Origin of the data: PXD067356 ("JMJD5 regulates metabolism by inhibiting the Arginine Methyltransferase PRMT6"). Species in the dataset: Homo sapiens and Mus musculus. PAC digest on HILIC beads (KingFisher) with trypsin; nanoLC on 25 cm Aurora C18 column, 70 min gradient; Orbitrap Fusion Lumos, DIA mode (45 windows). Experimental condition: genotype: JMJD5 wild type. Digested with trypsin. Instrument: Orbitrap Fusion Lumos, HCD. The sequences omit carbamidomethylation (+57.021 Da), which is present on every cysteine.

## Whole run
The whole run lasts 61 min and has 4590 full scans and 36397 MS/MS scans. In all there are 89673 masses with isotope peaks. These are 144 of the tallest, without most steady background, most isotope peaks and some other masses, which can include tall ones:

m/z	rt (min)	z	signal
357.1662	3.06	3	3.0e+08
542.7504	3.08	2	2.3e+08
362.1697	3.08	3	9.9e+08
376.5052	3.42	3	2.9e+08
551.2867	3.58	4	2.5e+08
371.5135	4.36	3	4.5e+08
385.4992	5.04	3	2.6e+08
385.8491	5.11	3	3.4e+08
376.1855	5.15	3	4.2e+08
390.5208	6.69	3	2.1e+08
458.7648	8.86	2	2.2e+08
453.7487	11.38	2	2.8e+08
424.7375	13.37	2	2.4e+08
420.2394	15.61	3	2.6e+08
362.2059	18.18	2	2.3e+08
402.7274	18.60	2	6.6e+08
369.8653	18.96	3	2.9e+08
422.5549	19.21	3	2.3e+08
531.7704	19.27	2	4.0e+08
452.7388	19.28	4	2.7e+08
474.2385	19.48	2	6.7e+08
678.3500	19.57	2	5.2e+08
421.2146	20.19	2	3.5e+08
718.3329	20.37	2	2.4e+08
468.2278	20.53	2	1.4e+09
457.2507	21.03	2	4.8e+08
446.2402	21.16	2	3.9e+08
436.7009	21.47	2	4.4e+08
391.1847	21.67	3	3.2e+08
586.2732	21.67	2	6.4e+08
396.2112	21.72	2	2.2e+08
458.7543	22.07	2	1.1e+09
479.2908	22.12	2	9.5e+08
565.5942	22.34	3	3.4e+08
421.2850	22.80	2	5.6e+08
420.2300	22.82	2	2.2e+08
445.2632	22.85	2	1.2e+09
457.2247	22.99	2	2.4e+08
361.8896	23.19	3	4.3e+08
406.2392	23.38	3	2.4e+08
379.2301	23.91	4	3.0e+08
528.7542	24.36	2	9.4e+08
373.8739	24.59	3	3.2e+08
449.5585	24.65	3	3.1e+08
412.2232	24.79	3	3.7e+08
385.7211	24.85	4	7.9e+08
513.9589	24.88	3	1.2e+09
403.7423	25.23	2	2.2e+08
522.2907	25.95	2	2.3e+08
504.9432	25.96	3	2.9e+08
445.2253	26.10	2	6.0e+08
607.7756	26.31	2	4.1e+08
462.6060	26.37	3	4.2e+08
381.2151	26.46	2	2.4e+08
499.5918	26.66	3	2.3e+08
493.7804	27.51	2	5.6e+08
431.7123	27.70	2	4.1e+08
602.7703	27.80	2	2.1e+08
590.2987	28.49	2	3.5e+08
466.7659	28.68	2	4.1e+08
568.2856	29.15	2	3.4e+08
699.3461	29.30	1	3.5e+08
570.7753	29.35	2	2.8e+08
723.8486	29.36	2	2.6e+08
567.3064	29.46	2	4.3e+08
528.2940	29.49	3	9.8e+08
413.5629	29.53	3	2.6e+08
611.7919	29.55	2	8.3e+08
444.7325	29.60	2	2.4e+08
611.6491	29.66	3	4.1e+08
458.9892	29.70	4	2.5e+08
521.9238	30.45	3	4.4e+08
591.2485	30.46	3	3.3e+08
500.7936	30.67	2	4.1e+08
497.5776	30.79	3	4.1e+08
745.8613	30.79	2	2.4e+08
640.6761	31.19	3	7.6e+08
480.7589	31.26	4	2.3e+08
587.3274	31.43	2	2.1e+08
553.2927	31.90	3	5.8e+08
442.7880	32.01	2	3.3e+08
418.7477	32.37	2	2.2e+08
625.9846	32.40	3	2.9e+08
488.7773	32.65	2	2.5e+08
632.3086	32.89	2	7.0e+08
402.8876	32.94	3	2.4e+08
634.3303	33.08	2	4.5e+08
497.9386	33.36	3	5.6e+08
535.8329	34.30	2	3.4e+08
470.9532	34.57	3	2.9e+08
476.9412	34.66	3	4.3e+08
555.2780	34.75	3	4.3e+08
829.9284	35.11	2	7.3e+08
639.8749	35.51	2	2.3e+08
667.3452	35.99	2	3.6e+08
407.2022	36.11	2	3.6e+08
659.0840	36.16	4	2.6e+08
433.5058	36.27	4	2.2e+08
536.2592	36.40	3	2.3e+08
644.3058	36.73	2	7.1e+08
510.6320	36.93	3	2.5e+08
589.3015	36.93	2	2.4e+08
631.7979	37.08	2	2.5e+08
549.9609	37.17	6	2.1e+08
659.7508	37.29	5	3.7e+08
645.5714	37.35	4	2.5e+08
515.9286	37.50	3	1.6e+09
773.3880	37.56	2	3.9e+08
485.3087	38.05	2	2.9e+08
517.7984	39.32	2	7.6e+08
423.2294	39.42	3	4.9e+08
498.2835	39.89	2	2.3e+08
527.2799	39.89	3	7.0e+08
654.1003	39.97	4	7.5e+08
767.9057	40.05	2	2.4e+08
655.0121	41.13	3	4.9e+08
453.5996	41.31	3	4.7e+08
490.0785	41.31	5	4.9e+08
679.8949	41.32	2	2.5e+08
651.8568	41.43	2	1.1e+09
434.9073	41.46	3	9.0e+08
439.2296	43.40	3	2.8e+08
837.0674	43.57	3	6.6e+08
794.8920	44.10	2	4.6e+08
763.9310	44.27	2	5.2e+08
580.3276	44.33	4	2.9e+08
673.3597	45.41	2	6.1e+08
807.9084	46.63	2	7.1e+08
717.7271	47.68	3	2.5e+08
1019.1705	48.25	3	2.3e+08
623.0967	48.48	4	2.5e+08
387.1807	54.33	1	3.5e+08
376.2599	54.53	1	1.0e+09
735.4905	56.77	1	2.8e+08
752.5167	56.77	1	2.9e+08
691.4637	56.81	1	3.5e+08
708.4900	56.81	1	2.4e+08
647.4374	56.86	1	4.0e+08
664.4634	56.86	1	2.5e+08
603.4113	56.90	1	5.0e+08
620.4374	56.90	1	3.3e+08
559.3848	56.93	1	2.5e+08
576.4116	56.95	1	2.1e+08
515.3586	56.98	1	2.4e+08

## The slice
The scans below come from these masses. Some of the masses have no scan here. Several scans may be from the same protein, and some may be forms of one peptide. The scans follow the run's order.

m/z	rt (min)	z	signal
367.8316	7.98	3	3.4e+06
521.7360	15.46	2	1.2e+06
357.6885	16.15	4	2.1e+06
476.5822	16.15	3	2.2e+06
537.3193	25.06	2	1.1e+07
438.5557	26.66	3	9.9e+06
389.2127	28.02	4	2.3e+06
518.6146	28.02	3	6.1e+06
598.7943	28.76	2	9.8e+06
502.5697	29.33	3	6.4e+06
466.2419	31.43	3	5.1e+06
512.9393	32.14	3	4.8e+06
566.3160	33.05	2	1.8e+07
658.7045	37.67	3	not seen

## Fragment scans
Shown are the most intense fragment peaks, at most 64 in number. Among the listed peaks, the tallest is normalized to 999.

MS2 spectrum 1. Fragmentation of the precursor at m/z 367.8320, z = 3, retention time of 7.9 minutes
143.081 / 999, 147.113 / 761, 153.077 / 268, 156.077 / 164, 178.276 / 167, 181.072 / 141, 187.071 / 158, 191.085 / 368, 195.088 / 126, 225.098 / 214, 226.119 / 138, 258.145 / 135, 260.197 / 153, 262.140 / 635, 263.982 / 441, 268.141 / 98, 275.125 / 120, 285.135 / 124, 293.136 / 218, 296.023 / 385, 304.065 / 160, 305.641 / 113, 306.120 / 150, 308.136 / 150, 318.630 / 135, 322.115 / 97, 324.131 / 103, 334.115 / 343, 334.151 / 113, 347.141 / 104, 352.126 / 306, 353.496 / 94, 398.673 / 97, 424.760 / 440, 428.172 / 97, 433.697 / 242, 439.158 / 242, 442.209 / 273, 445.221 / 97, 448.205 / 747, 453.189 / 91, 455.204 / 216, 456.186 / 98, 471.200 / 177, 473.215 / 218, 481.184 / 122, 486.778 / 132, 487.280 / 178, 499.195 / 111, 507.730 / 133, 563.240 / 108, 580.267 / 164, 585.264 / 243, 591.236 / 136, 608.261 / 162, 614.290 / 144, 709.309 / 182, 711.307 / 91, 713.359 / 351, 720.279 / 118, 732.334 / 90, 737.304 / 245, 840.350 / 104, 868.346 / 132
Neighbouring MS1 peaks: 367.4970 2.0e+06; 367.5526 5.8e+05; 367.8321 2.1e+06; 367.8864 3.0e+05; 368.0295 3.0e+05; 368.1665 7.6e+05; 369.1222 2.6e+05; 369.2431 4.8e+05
Explained peaks: 147.113 y1 | 442.209 y6++ | 507.730 y7++ | 347.141 b3 | 258.145 y2-H2O | 433.697 y6-NH3++ | 191.085 a2
Proposed peptide: SMQRCYEK, fairly confident, 90%

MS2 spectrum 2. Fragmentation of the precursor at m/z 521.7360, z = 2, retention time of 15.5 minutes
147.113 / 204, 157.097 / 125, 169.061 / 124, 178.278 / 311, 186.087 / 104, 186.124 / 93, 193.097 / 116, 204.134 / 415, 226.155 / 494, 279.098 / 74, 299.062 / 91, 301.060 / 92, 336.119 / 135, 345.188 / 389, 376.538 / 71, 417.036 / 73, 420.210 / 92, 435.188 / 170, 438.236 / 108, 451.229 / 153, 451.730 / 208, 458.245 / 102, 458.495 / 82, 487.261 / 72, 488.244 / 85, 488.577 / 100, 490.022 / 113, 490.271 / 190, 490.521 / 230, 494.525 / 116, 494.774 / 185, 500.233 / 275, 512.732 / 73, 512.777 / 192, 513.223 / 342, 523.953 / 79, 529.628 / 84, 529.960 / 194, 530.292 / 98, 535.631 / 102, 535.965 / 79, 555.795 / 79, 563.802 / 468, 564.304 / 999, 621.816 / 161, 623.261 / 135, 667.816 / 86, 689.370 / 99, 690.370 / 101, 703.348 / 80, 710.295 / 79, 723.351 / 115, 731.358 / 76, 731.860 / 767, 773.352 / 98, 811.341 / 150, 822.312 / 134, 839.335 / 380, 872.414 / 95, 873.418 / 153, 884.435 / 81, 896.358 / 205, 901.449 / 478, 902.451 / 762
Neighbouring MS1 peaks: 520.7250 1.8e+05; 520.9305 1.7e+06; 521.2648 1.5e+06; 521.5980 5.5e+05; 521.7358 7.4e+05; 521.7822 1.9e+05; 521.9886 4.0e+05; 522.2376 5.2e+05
Explained peaks: 147.113 y1 | 204.134 y2 | 420.210 y4 | 623.261 b4 | 710.295 b5 | 839.335 b6 | 896.358 b7 | 186.124 y2-H2O | 822.312 b6-NH3 | 811.341 a6 | 512.732 prec-H2O++ | 513.223 prec-NH3++
Proposed peptide: (carb)-RMYESEGK, leaning, 70%

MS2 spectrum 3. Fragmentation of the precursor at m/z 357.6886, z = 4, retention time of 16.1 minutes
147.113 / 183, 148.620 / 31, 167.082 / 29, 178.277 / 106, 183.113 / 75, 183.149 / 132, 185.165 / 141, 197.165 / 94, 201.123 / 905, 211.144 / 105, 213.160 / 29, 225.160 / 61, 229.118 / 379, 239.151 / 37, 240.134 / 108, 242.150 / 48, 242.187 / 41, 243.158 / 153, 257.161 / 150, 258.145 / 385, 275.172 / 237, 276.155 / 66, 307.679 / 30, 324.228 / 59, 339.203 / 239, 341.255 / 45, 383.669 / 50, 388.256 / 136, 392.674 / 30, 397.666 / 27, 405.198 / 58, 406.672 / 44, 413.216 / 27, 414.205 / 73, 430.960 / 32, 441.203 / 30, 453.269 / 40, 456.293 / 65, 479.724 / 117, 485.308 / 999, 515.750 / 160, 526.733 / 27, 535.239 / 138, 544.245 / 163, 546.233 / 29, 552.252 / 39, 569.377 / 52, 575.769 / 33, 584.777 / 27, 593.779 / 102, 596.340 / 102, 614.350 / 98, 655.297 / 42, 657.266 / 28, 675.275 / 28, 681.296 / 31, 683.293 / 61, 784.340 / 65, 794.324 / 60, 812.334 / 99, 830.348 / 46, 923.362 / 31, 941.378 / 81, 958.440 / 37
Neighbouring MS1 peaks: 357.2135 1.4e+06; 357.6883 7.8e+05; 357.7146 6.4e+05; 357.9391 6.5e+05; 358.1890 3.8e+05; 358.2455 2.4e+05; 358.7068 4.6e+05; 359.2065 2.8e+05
Explained peaks: 147.113 y1 | 276.155 y2 | 413.216 y3 | 414.205 y6++ | 958.440 y7 | 479.724 y7++ | 544.245 y8++ | 593.779 y9++ | 242.187 b2 | 341.255 b3 | 258.145 y2-H2O | 405.198 y6-H2O++ | 535.239 y8-H2O++ | 584.777 y9-H2O++ | 225.160 b2-NH3 | 324.228 b3-NH3 | 453.269 b4-NH3 | 546.233 int EMER | 552.252 int EREH
Proposed peptide: KLVEMEREHEK, confident, 99%

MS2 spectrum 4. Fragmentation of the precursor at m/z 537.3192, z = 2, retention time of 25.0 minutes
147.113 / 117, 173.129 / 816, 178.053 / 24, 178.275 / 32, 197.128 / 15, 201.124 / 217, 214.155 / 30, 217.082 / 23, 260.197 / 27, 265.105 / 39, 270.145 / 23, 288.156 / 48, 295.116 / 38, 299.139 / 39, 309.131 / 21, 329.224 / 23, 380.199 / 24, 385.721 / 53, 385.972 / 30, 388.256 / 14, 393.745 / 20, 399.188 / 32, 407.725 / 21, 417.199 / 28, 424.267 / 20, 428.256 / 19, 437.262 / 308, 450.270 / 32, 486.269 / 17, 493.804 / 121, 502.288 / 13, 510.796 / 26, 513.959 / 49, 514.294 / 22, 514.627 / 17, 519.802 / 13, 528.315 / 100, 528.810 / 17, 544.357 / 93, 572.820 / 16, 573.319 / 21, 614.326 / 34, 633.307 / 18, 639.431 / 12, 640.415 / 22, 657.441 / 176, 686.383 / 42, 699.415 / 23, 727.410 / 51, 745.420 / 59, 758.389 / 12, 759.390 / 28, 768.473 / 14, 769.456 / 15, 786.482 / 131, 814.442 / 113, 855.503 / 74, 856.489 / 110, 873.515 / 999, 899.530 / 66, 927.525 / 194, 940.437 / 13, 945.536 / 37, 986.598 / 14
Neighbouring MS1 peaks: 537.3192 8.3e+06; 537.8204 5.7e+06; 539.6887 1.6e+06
Explained peaks: 147.113 y1 | 260.197 y2 | 388.256 y3 | 544.357 y4 | 657.441 y5 | 329.224 y5++ | 786.482 y6 | 393.745 y6++ | 873.515 y7 | 437.262 y7++ | 986.598 y8 | 493.804 y8++ | 201.124 b2 | 288.156 b3 | 417.199 b4 | 686.383 b6 | 814.442 b7 | 407.725 b7++ | 927.525 b8 | 640.415 y5-NH3 | 768.473 y6-H2O | 769.456 y6-NH3 | 855.503 y7-H2O | 856.489 y7-NH3 | 428.256 y7-H2O++ | 270.145 b3-H2O | 399.188 b4-H2O | 173.129 a2 | 899.530 a8 | 528.315 prec-H2O++ | 528.810 prec-NH3++ | 217.082 int SE | 486.269 int SEIR
Proposed peptide: SLSEIRQLK, confident, 99%

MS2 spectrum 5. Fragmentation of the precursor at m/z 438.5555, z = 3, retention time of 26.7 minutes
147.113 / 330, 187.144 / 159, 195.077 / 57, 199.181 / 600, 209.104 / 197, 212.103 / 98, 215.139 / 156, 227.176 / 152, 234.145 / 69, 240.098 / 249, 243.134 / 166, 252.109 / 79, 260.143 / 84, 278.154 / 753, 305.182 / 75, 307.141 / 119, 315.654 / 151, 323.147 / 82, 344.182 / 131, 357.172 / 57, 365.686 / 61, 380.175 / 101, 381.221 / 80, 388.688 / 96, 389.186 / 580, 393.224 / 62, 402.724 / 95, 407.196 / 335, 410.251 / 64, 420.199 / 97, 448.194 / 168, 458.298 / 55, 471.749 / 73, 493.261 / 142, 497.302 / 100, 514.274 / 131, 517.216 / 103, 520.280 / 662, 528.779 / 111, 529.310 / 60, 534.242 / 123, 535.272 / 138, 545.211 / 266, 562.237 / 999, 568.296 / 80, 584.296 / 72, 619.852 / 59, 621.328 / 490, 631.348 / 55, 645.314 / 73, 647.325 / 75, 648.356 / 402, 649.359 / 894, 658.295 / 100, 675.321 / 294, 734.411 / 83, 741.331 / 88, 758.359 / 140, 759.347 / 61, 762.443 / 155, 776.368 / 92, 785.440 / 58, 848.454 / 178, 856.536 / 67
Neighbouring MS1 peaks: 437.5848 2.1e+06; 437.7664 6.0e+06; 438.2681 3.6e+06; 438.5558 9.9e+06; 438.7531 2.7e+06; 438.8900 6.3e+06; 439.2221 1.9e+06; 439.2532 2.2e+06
Explained peaks: 147.113 y1 | 278.154 y2 | 407.196 y3 | 520.280 y4 | 621.328 y5 | 734.411 y6 | 848.454 y7 | 493.261 y8++ | 528.779 y9++ | 260.143 y2-H2O | 389.186 y3-H2O | 584.296 y10-NH3++ | 240.098 b2-H2O | 448.194 b4-H2O | 562.237 b5-H2O | 675.321 b6-H2O | 776.368 b7-H2O | 388.688 b7-H2O++ | 187.144 int LT-CO | 209.104 int AH | 215.139 int LT | 243.134 int IE | 252.109 int HN | 323.147 int AHN | 344.182 int TIE
Proposed peptide: EQAHNLTIEMK, confident, 99%

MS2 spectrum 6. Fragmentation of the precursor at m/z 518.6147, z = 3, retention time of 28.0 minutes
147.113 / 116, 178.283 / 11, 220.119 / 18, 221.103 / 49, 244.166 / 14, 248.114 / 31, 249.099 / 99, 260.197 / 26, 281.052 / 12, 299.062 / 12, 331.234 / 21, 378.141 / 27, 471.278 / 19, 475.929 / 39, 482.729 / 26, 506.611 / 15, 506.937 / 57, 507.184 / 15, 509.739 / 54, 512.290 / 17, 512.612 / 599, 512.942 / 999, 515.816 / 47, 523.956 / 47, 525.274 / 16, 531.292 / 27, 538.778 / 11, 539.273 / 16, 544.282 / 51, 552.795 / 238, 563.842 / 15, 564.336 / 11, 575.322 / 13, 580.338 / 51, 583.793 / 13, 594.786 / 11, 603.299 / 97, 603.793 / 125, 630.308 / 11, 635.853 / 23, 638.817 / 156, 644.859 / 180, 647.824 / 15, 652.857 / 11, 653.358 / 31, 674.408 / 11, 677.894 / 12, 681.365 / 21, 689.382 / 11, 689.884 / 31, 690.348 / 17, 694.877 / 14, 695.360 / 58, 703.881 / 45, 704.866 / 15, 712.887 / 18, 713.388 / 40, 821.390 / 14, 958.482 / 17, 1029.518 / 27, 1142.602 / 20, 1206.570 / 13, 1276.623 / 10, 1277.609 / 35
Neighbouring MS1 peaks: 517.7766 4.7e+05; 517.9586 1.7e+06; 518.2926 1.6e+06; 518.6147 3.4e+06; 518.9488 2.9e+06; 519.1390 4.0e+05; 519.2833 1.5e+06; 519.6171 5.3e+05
Explained peaks: 147.113 y1 | 260.197 y2 | 331.234 y3 | 674.408 y6 | 515.816 y9++ | 580.338 y10++ | 644.859 y11++ | 713.388 y12++ | 475.929 y12+++ | 647.824 b11++ | 635.853 y11-H2O++ | 248.114 b2-H2O | 249.099 b2-NH3 | 378.141 b3-NH3 | 507.184 b4-NH3 | 482.729 b8-NH3++ | 538.778 b9-H2O++ | 539.273 b9-NH3++ | 1206.570 b10-NH3 | 603.299 b10-H2O++ | 603.793 b10-NH3++ | 1276.623 b11-H2O | 1277.609 b11-NH3 | 638.817 b11-H2O++ | 695.360 b12-H2O++ | 512.612 prec-H2O+++ | 512.942 prec-NH3+++
Proposed peptide: QHEESLRTIEALK, confident, 99%

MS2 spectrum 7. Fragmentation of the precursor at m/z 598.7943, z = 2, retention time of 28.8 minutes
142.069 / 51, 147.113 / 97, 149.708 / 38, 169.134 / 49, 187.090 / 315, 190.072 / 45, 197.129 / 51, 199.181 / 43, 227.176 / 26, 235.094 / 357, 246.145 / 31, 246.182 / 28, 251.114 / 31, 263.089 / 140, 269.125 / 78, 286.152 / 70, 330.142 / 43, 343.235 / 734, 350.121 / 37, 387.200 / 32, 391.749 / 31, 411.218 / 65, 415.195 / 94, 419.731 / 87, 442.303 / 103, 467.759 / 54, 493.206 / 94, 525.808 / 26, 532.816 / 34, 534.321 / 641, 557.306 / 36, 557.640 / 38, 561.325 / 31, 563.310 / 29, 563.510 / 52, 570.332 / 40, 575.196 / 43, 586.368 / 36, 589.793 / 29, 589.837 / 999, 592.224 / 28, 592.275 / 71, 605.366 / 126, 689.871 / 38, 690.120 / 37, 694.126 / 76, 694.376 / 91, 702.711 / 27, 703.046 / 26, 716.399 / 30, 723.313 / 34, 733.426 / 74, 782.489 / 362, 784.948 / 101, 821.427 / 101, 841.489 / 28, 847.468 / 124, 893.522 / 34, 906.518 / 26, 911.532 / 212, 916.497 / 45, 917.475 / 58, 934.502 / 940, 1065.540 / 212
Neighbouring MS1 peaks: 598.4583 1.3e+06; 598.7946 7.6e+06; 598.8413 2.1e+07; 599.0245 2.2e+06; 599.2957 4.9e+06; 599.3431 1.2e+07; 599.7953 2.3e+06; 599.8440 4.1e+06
Explained peaks: 147.113 y1 | 246.182 y2 | 343.235 y3 | 442.303 y4 | 605.366 y5 | 733.426 y6 | 847.468 y7 | 934.502 y8 | 467.759 y8++ | 1065.540 y9 | 263.089 b2 | 350.121 b3 | 592.224 b5 | 716.399 y6-NH3 | 916.497 y8-H2O | 917.475 y8-NH3 | 575.196 b5-NH3 | 235.094 a2 | 589.793 prec-H2O++ | 169.134 int VP-CO | 197.129 int VP | 330.142 int SNQ | 493.206 int SNQY
Proposed peptide: MMSNQYVPVK, confident, 99%

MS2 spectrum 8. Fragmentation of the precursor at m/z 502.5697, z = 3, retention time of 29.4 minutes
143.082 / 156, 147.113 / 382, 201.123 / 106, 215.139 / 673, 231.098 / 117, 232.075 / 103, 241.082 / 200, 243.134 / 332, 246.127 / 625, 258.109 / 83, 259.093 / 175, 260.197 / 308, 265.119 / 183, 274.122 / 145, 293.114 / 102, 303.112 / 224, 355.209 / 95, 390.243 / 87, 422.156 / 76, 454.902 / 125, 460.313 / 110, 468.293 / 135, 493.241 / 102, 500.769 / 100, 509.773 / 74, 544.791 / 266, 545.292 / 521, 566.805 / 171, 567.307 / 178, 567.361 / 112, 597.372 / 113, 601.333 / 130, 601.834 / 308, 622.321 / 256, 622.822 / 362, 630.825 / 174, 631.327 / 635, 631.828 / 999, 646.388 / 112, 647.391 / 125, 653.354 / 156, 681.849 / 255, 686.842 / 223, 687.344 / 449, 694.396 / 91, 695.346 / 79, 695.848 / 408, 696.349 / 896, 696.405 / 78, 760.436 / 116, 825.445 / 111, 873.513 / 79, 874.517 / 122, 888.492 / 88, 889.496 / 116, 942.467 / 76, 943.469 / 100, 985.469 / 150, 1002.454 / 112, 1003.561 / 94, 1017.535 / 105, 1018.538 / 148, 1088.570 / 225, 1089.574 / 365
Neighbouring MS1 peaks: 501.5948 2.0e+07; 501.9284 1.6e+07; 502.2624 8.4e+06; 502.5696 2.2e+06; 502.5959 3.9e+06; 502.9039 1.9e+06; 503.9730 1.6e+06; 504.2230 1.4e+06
Explained peaks: 147.113 y1 | 355.209 y3 | 468.293 y4 | 567.361 y5 | 696.405 y6 | 825.445 y7 | 985.469 y8 | 493.241 y8++ | 293.114 b2 | 422.156 b3 | 201.123 y2-NH3 | 265.119 a2
Proposed peptide: YEEVCEEVLHAK, fairly confident, 90%

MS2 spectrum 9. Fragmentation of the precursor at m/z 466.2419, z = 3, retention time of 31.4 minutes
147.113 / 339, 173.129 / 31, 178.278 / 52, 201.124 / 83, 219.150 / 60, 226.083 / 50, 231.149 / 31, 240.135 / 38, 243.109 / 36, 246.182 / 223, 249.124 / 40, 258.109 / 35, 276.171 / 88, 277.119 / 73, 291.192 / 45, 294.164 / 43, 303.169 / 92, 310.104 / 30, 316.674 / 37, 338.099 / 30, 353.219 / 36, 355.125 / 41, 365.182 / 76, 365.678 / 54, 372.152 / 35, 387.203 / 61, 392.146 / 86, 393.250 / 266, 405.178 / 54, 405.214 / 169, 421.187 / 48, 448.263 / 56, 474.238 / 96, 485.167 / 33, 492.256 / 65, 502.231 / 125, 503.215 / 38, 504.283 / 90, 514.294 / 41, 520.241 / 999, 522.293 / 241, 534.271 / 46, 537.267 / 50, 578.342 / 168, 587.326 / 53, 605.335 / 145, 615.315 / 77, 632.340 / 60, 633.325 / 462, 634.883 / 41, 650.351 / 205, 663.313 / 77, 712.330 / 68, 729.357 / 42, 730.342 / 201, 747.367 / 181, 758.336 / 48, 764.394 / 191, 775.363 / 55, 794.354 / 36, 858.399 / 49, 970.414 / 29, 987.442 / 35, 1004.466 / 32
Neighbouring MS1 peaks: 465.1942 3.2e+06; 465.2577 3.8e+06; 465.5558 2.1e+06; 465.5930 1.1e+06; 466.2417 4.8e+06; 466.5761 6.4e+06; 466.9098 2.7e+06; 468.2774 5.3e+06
Explained peaks: 147.113 y1 | 246.182 y2 | 393.250 y3 | 522.293 y4 | 650.351 y5 | 764.394 y6 | 276.171 b2 | 405.214 b3 | 520.241 b4 | 633.325 b5 | 747.367 b6 | 1004.466 b8 | 504.283 y4-H2O | 632.340 y5-H2O | 316.674 y5-H2O++ | 387.203 b3-H2O | 502.231 b4-H2O | 503.215 b4-NH3 | 615.315 b5-H2O | 729.357 b6-H2O | 730.342 b6-NH3 | 365.182 b6-H2O++ | 365.678 b6-NH3++ | 858.399 b7-NH3 | 987.442 b8-NH3 | 243.109 int NQ | 249.124 int FE-CO | 258.109 int QE | 277.119 int FE | 372.152 int NQE | 392.146 int FED | 405.178 int QEF
Proposed peptide: KFEDINQEFVK, confident, 99%

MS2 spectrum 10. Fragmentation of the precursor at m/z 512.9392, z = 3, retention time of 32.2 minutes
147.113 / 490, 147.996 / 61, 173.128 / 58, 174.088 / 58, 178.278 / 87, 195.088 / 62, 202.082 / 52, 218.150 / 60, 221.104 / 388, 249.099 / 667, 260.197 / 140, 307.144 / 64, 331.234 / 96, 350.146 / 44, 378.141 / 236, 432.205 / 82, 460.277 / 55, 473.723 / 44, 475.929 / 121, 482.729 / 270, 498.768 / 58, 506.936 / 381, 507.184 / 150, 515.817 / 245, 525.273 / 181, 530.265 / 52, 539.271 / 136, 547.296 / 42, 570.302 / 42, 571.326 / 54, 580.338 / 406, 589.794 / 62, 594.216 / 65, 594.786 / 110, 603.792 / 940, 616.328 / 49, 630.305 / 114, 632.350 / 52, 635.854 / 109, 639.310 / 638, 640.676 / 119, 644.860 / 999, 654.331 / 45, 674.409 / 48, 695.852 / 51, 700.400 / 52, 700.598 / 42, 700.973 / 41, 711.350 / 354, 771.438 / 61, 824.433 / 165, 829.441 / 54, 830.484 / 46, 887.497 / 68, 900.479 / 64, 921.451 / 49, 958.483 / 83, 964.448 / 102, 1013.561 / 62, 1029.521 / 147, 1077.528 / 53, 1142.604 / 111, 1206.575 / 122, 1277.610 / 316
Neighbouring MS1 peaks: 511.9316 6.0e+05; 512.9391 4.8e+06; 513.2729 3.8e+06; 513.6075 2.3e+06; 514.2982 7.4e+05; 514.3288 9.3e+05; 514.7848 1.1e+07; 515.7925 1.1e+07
Relative to scan 6, this peptide measures about 17.03 Da lighter. Shared peaks include that scan's y1, y2, y3, y6, y9++, y10++, y11++ and y12+++. Moved by the same mass, divided by the ion's charge: scan 6's b11++ to 639.310.
Explained peaks: 147.113 y1 | 260.197 y2 | 331.234 y3 | 460.277 y4 | 674.409 y6 | 515.817 y9++ | 580.338 y10++ | 644.860 y11++ | 475.929 y12+++ | 249.099 b2 | 378.141 b3 | 507.184 b4 | 594.216 b5 | 432.205 b7++ | 964.448 b8 | 482.729 b8++ | 1077.528 b9 | 539.271 b9++ | 1206.575 b10 | 603.792 b10++ | 1277.610 b11 | 639.310 b11++ | 695.852 b12++ | 635.854 y11-H2O++ | 473.723 b8-H2O++ | 530.265 b9-H2O++ | 594.786 b10-H2O++ | 630.305 b11-H2O++ | 221.104 a2 | 350.146 a3 | 506.936 prec-H2O+++
Proposed peptide: (pyro)-QHEESLRTIEALK, confident, 99%

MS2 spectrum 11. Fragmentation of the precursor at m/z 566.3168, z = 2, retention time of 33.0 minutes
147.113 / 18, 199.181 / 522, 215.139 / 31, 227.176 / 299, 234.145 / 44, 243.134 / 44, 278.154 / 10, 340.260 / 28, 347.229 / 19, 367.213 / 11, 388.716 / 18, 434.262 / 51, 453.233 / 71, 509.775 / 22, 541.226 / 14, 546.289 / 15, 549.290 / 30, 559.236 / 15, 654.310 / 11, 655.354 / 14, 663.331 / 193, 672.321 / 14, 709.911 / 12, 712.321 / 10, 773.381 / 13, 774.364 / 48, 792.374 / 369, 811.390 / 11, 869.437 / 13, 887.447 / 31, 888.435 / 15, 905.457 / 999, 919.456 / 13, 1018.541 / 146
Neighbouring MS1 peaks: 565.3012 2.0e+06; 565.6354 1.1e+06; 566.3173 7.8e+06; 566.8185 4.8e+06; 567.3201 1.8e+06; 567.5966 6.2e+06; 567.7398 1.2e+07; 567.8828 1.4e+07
Explained peaks: 147.113 y1 | 234.145 y2 | 347.229 y3 | 434.262 y4 | 549.290 y5 | 663.331 y6 | 792.374 y7 | 905.457 y8 | 453.233 y8++ | 1018.541 y9 | 509.775 y9++ | 227.176 b2 | 340.260 b3 | 774.364 y7-H2O | 887.447 y8-H2O | 888.435 y8-NH3 | 199.181 a2 | 215.139 int LE-CO | 243.134 int LE
Proposed peptide: LLLENDSLSK, confident, 99%

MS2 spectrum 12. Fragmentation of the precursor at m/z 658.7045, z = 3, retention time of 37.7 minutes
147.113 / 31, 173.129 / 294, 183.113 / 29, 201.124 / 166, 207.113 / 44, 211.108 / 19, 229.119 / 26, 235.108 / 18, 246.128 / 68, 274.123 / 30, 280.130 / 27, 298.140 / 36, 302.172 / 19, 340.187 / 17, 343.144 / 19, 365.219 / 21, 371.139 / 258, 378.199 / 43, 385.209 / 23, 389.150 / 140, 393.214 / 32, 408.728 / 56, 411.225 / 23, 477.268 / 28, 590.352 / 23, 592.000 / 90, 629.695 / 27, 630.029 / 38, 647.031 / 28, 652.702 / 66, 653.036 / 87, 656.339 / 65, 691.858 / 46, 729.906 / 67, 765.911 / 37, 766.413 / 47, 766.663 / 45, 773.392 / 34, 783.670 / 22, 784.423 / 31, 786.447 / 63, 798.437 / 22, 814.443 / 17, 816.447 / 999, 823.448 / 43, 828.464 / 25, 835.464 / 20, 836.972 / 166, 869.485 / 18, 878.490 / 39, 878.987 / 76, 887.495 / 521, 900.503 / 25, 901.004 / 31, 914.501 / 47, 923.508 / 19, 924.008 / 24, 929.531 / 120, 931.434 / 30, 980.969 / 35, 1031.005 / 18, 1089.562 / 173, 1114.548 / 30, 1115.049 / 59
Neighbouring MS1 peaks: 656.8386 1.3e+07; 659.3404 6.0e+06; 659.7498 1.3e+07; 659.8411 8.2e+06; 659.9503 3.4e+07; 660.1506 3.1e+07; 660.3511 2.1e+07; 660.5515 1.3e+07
Explained peaks: 147.113 y1 | 729.906 y12++ | 786.447 y13++ | 836.972 y14++ | 887.495 y15++ | 592.000 y15+++ | 629.695 y16+++ | 201.124 b2 | 302.172 b3 | 835.464 b14++ | 878.987 b15++ | 914.501 b16++ | 814.443 y7-NH3 | 828.464 y14-NH3++ | 878.490 y15-H2O++ | 183.113 b2-H2O | 385.209 b4-H2O | 173.129 a2 | 652.702 prec-H2O+++ | 653.036 prec-NH3+++ | 630.029 y16+++ isotope
Proposed peptide: SLTTITELQRRIQESAK, fairly confident, 90%
Further peaks fit a co-eluting peptide: EVCIPEIVSGSK/2 at m/z 659.34, with 229.119 b2 | 378.199 y4 | 389.150 b3 | 477.268 y5 | 590.352 y6 | 816.447 y8 | 929.531 y9 | 1089.562 y10

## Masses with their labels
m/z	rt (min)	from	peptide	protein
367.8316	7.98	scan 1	SMQRCYEK	UACA
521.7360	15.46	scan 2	(carb)-RMYESEGK (uncertain)	UACA, if the peptide is right
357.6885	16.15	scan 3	KLVEMEREHEK	UACA
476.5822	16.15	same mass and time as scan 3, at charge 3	KLVEMEREHEK	UACA
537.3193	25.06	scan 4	SLSEIRQLK	UACA
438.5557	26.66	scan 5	EQAHNLTIEMK	UACA
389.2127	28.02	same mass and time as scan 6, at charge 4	QHEESLRTIEALK	UACA
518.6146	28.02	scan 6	QHEESLRTIEALK	UACA
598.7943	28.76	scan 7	MMSNQYVPVK	UACA
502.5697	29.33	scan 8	YEEVCEEVLHAK	UACA
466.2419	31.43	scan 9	KFEDINQEFVK	UACA
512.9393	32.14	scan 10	(pyro)-QHEESLRTIEALK	UACA
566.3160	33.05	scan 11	LLLENDSLSK	UACA
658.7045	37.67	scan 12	SLTTITELQRRIQESAK	UACA

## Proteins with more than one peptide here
- Scans 1, 3, 4, 5, 6, 7, 8, 9, 10, 11 and 12: 10 peptides of Uveal autoantigen with coiled-coil domains and ankyrin repeats (UACA, Q9BZF9). These scans cover residues 358-370, 649-668, 731-741, 785-794, 854-863, 889-899, 1137-1144, 1254-1265 and 1296-1312 of its 1416 residues. Scan 2 may belong here too.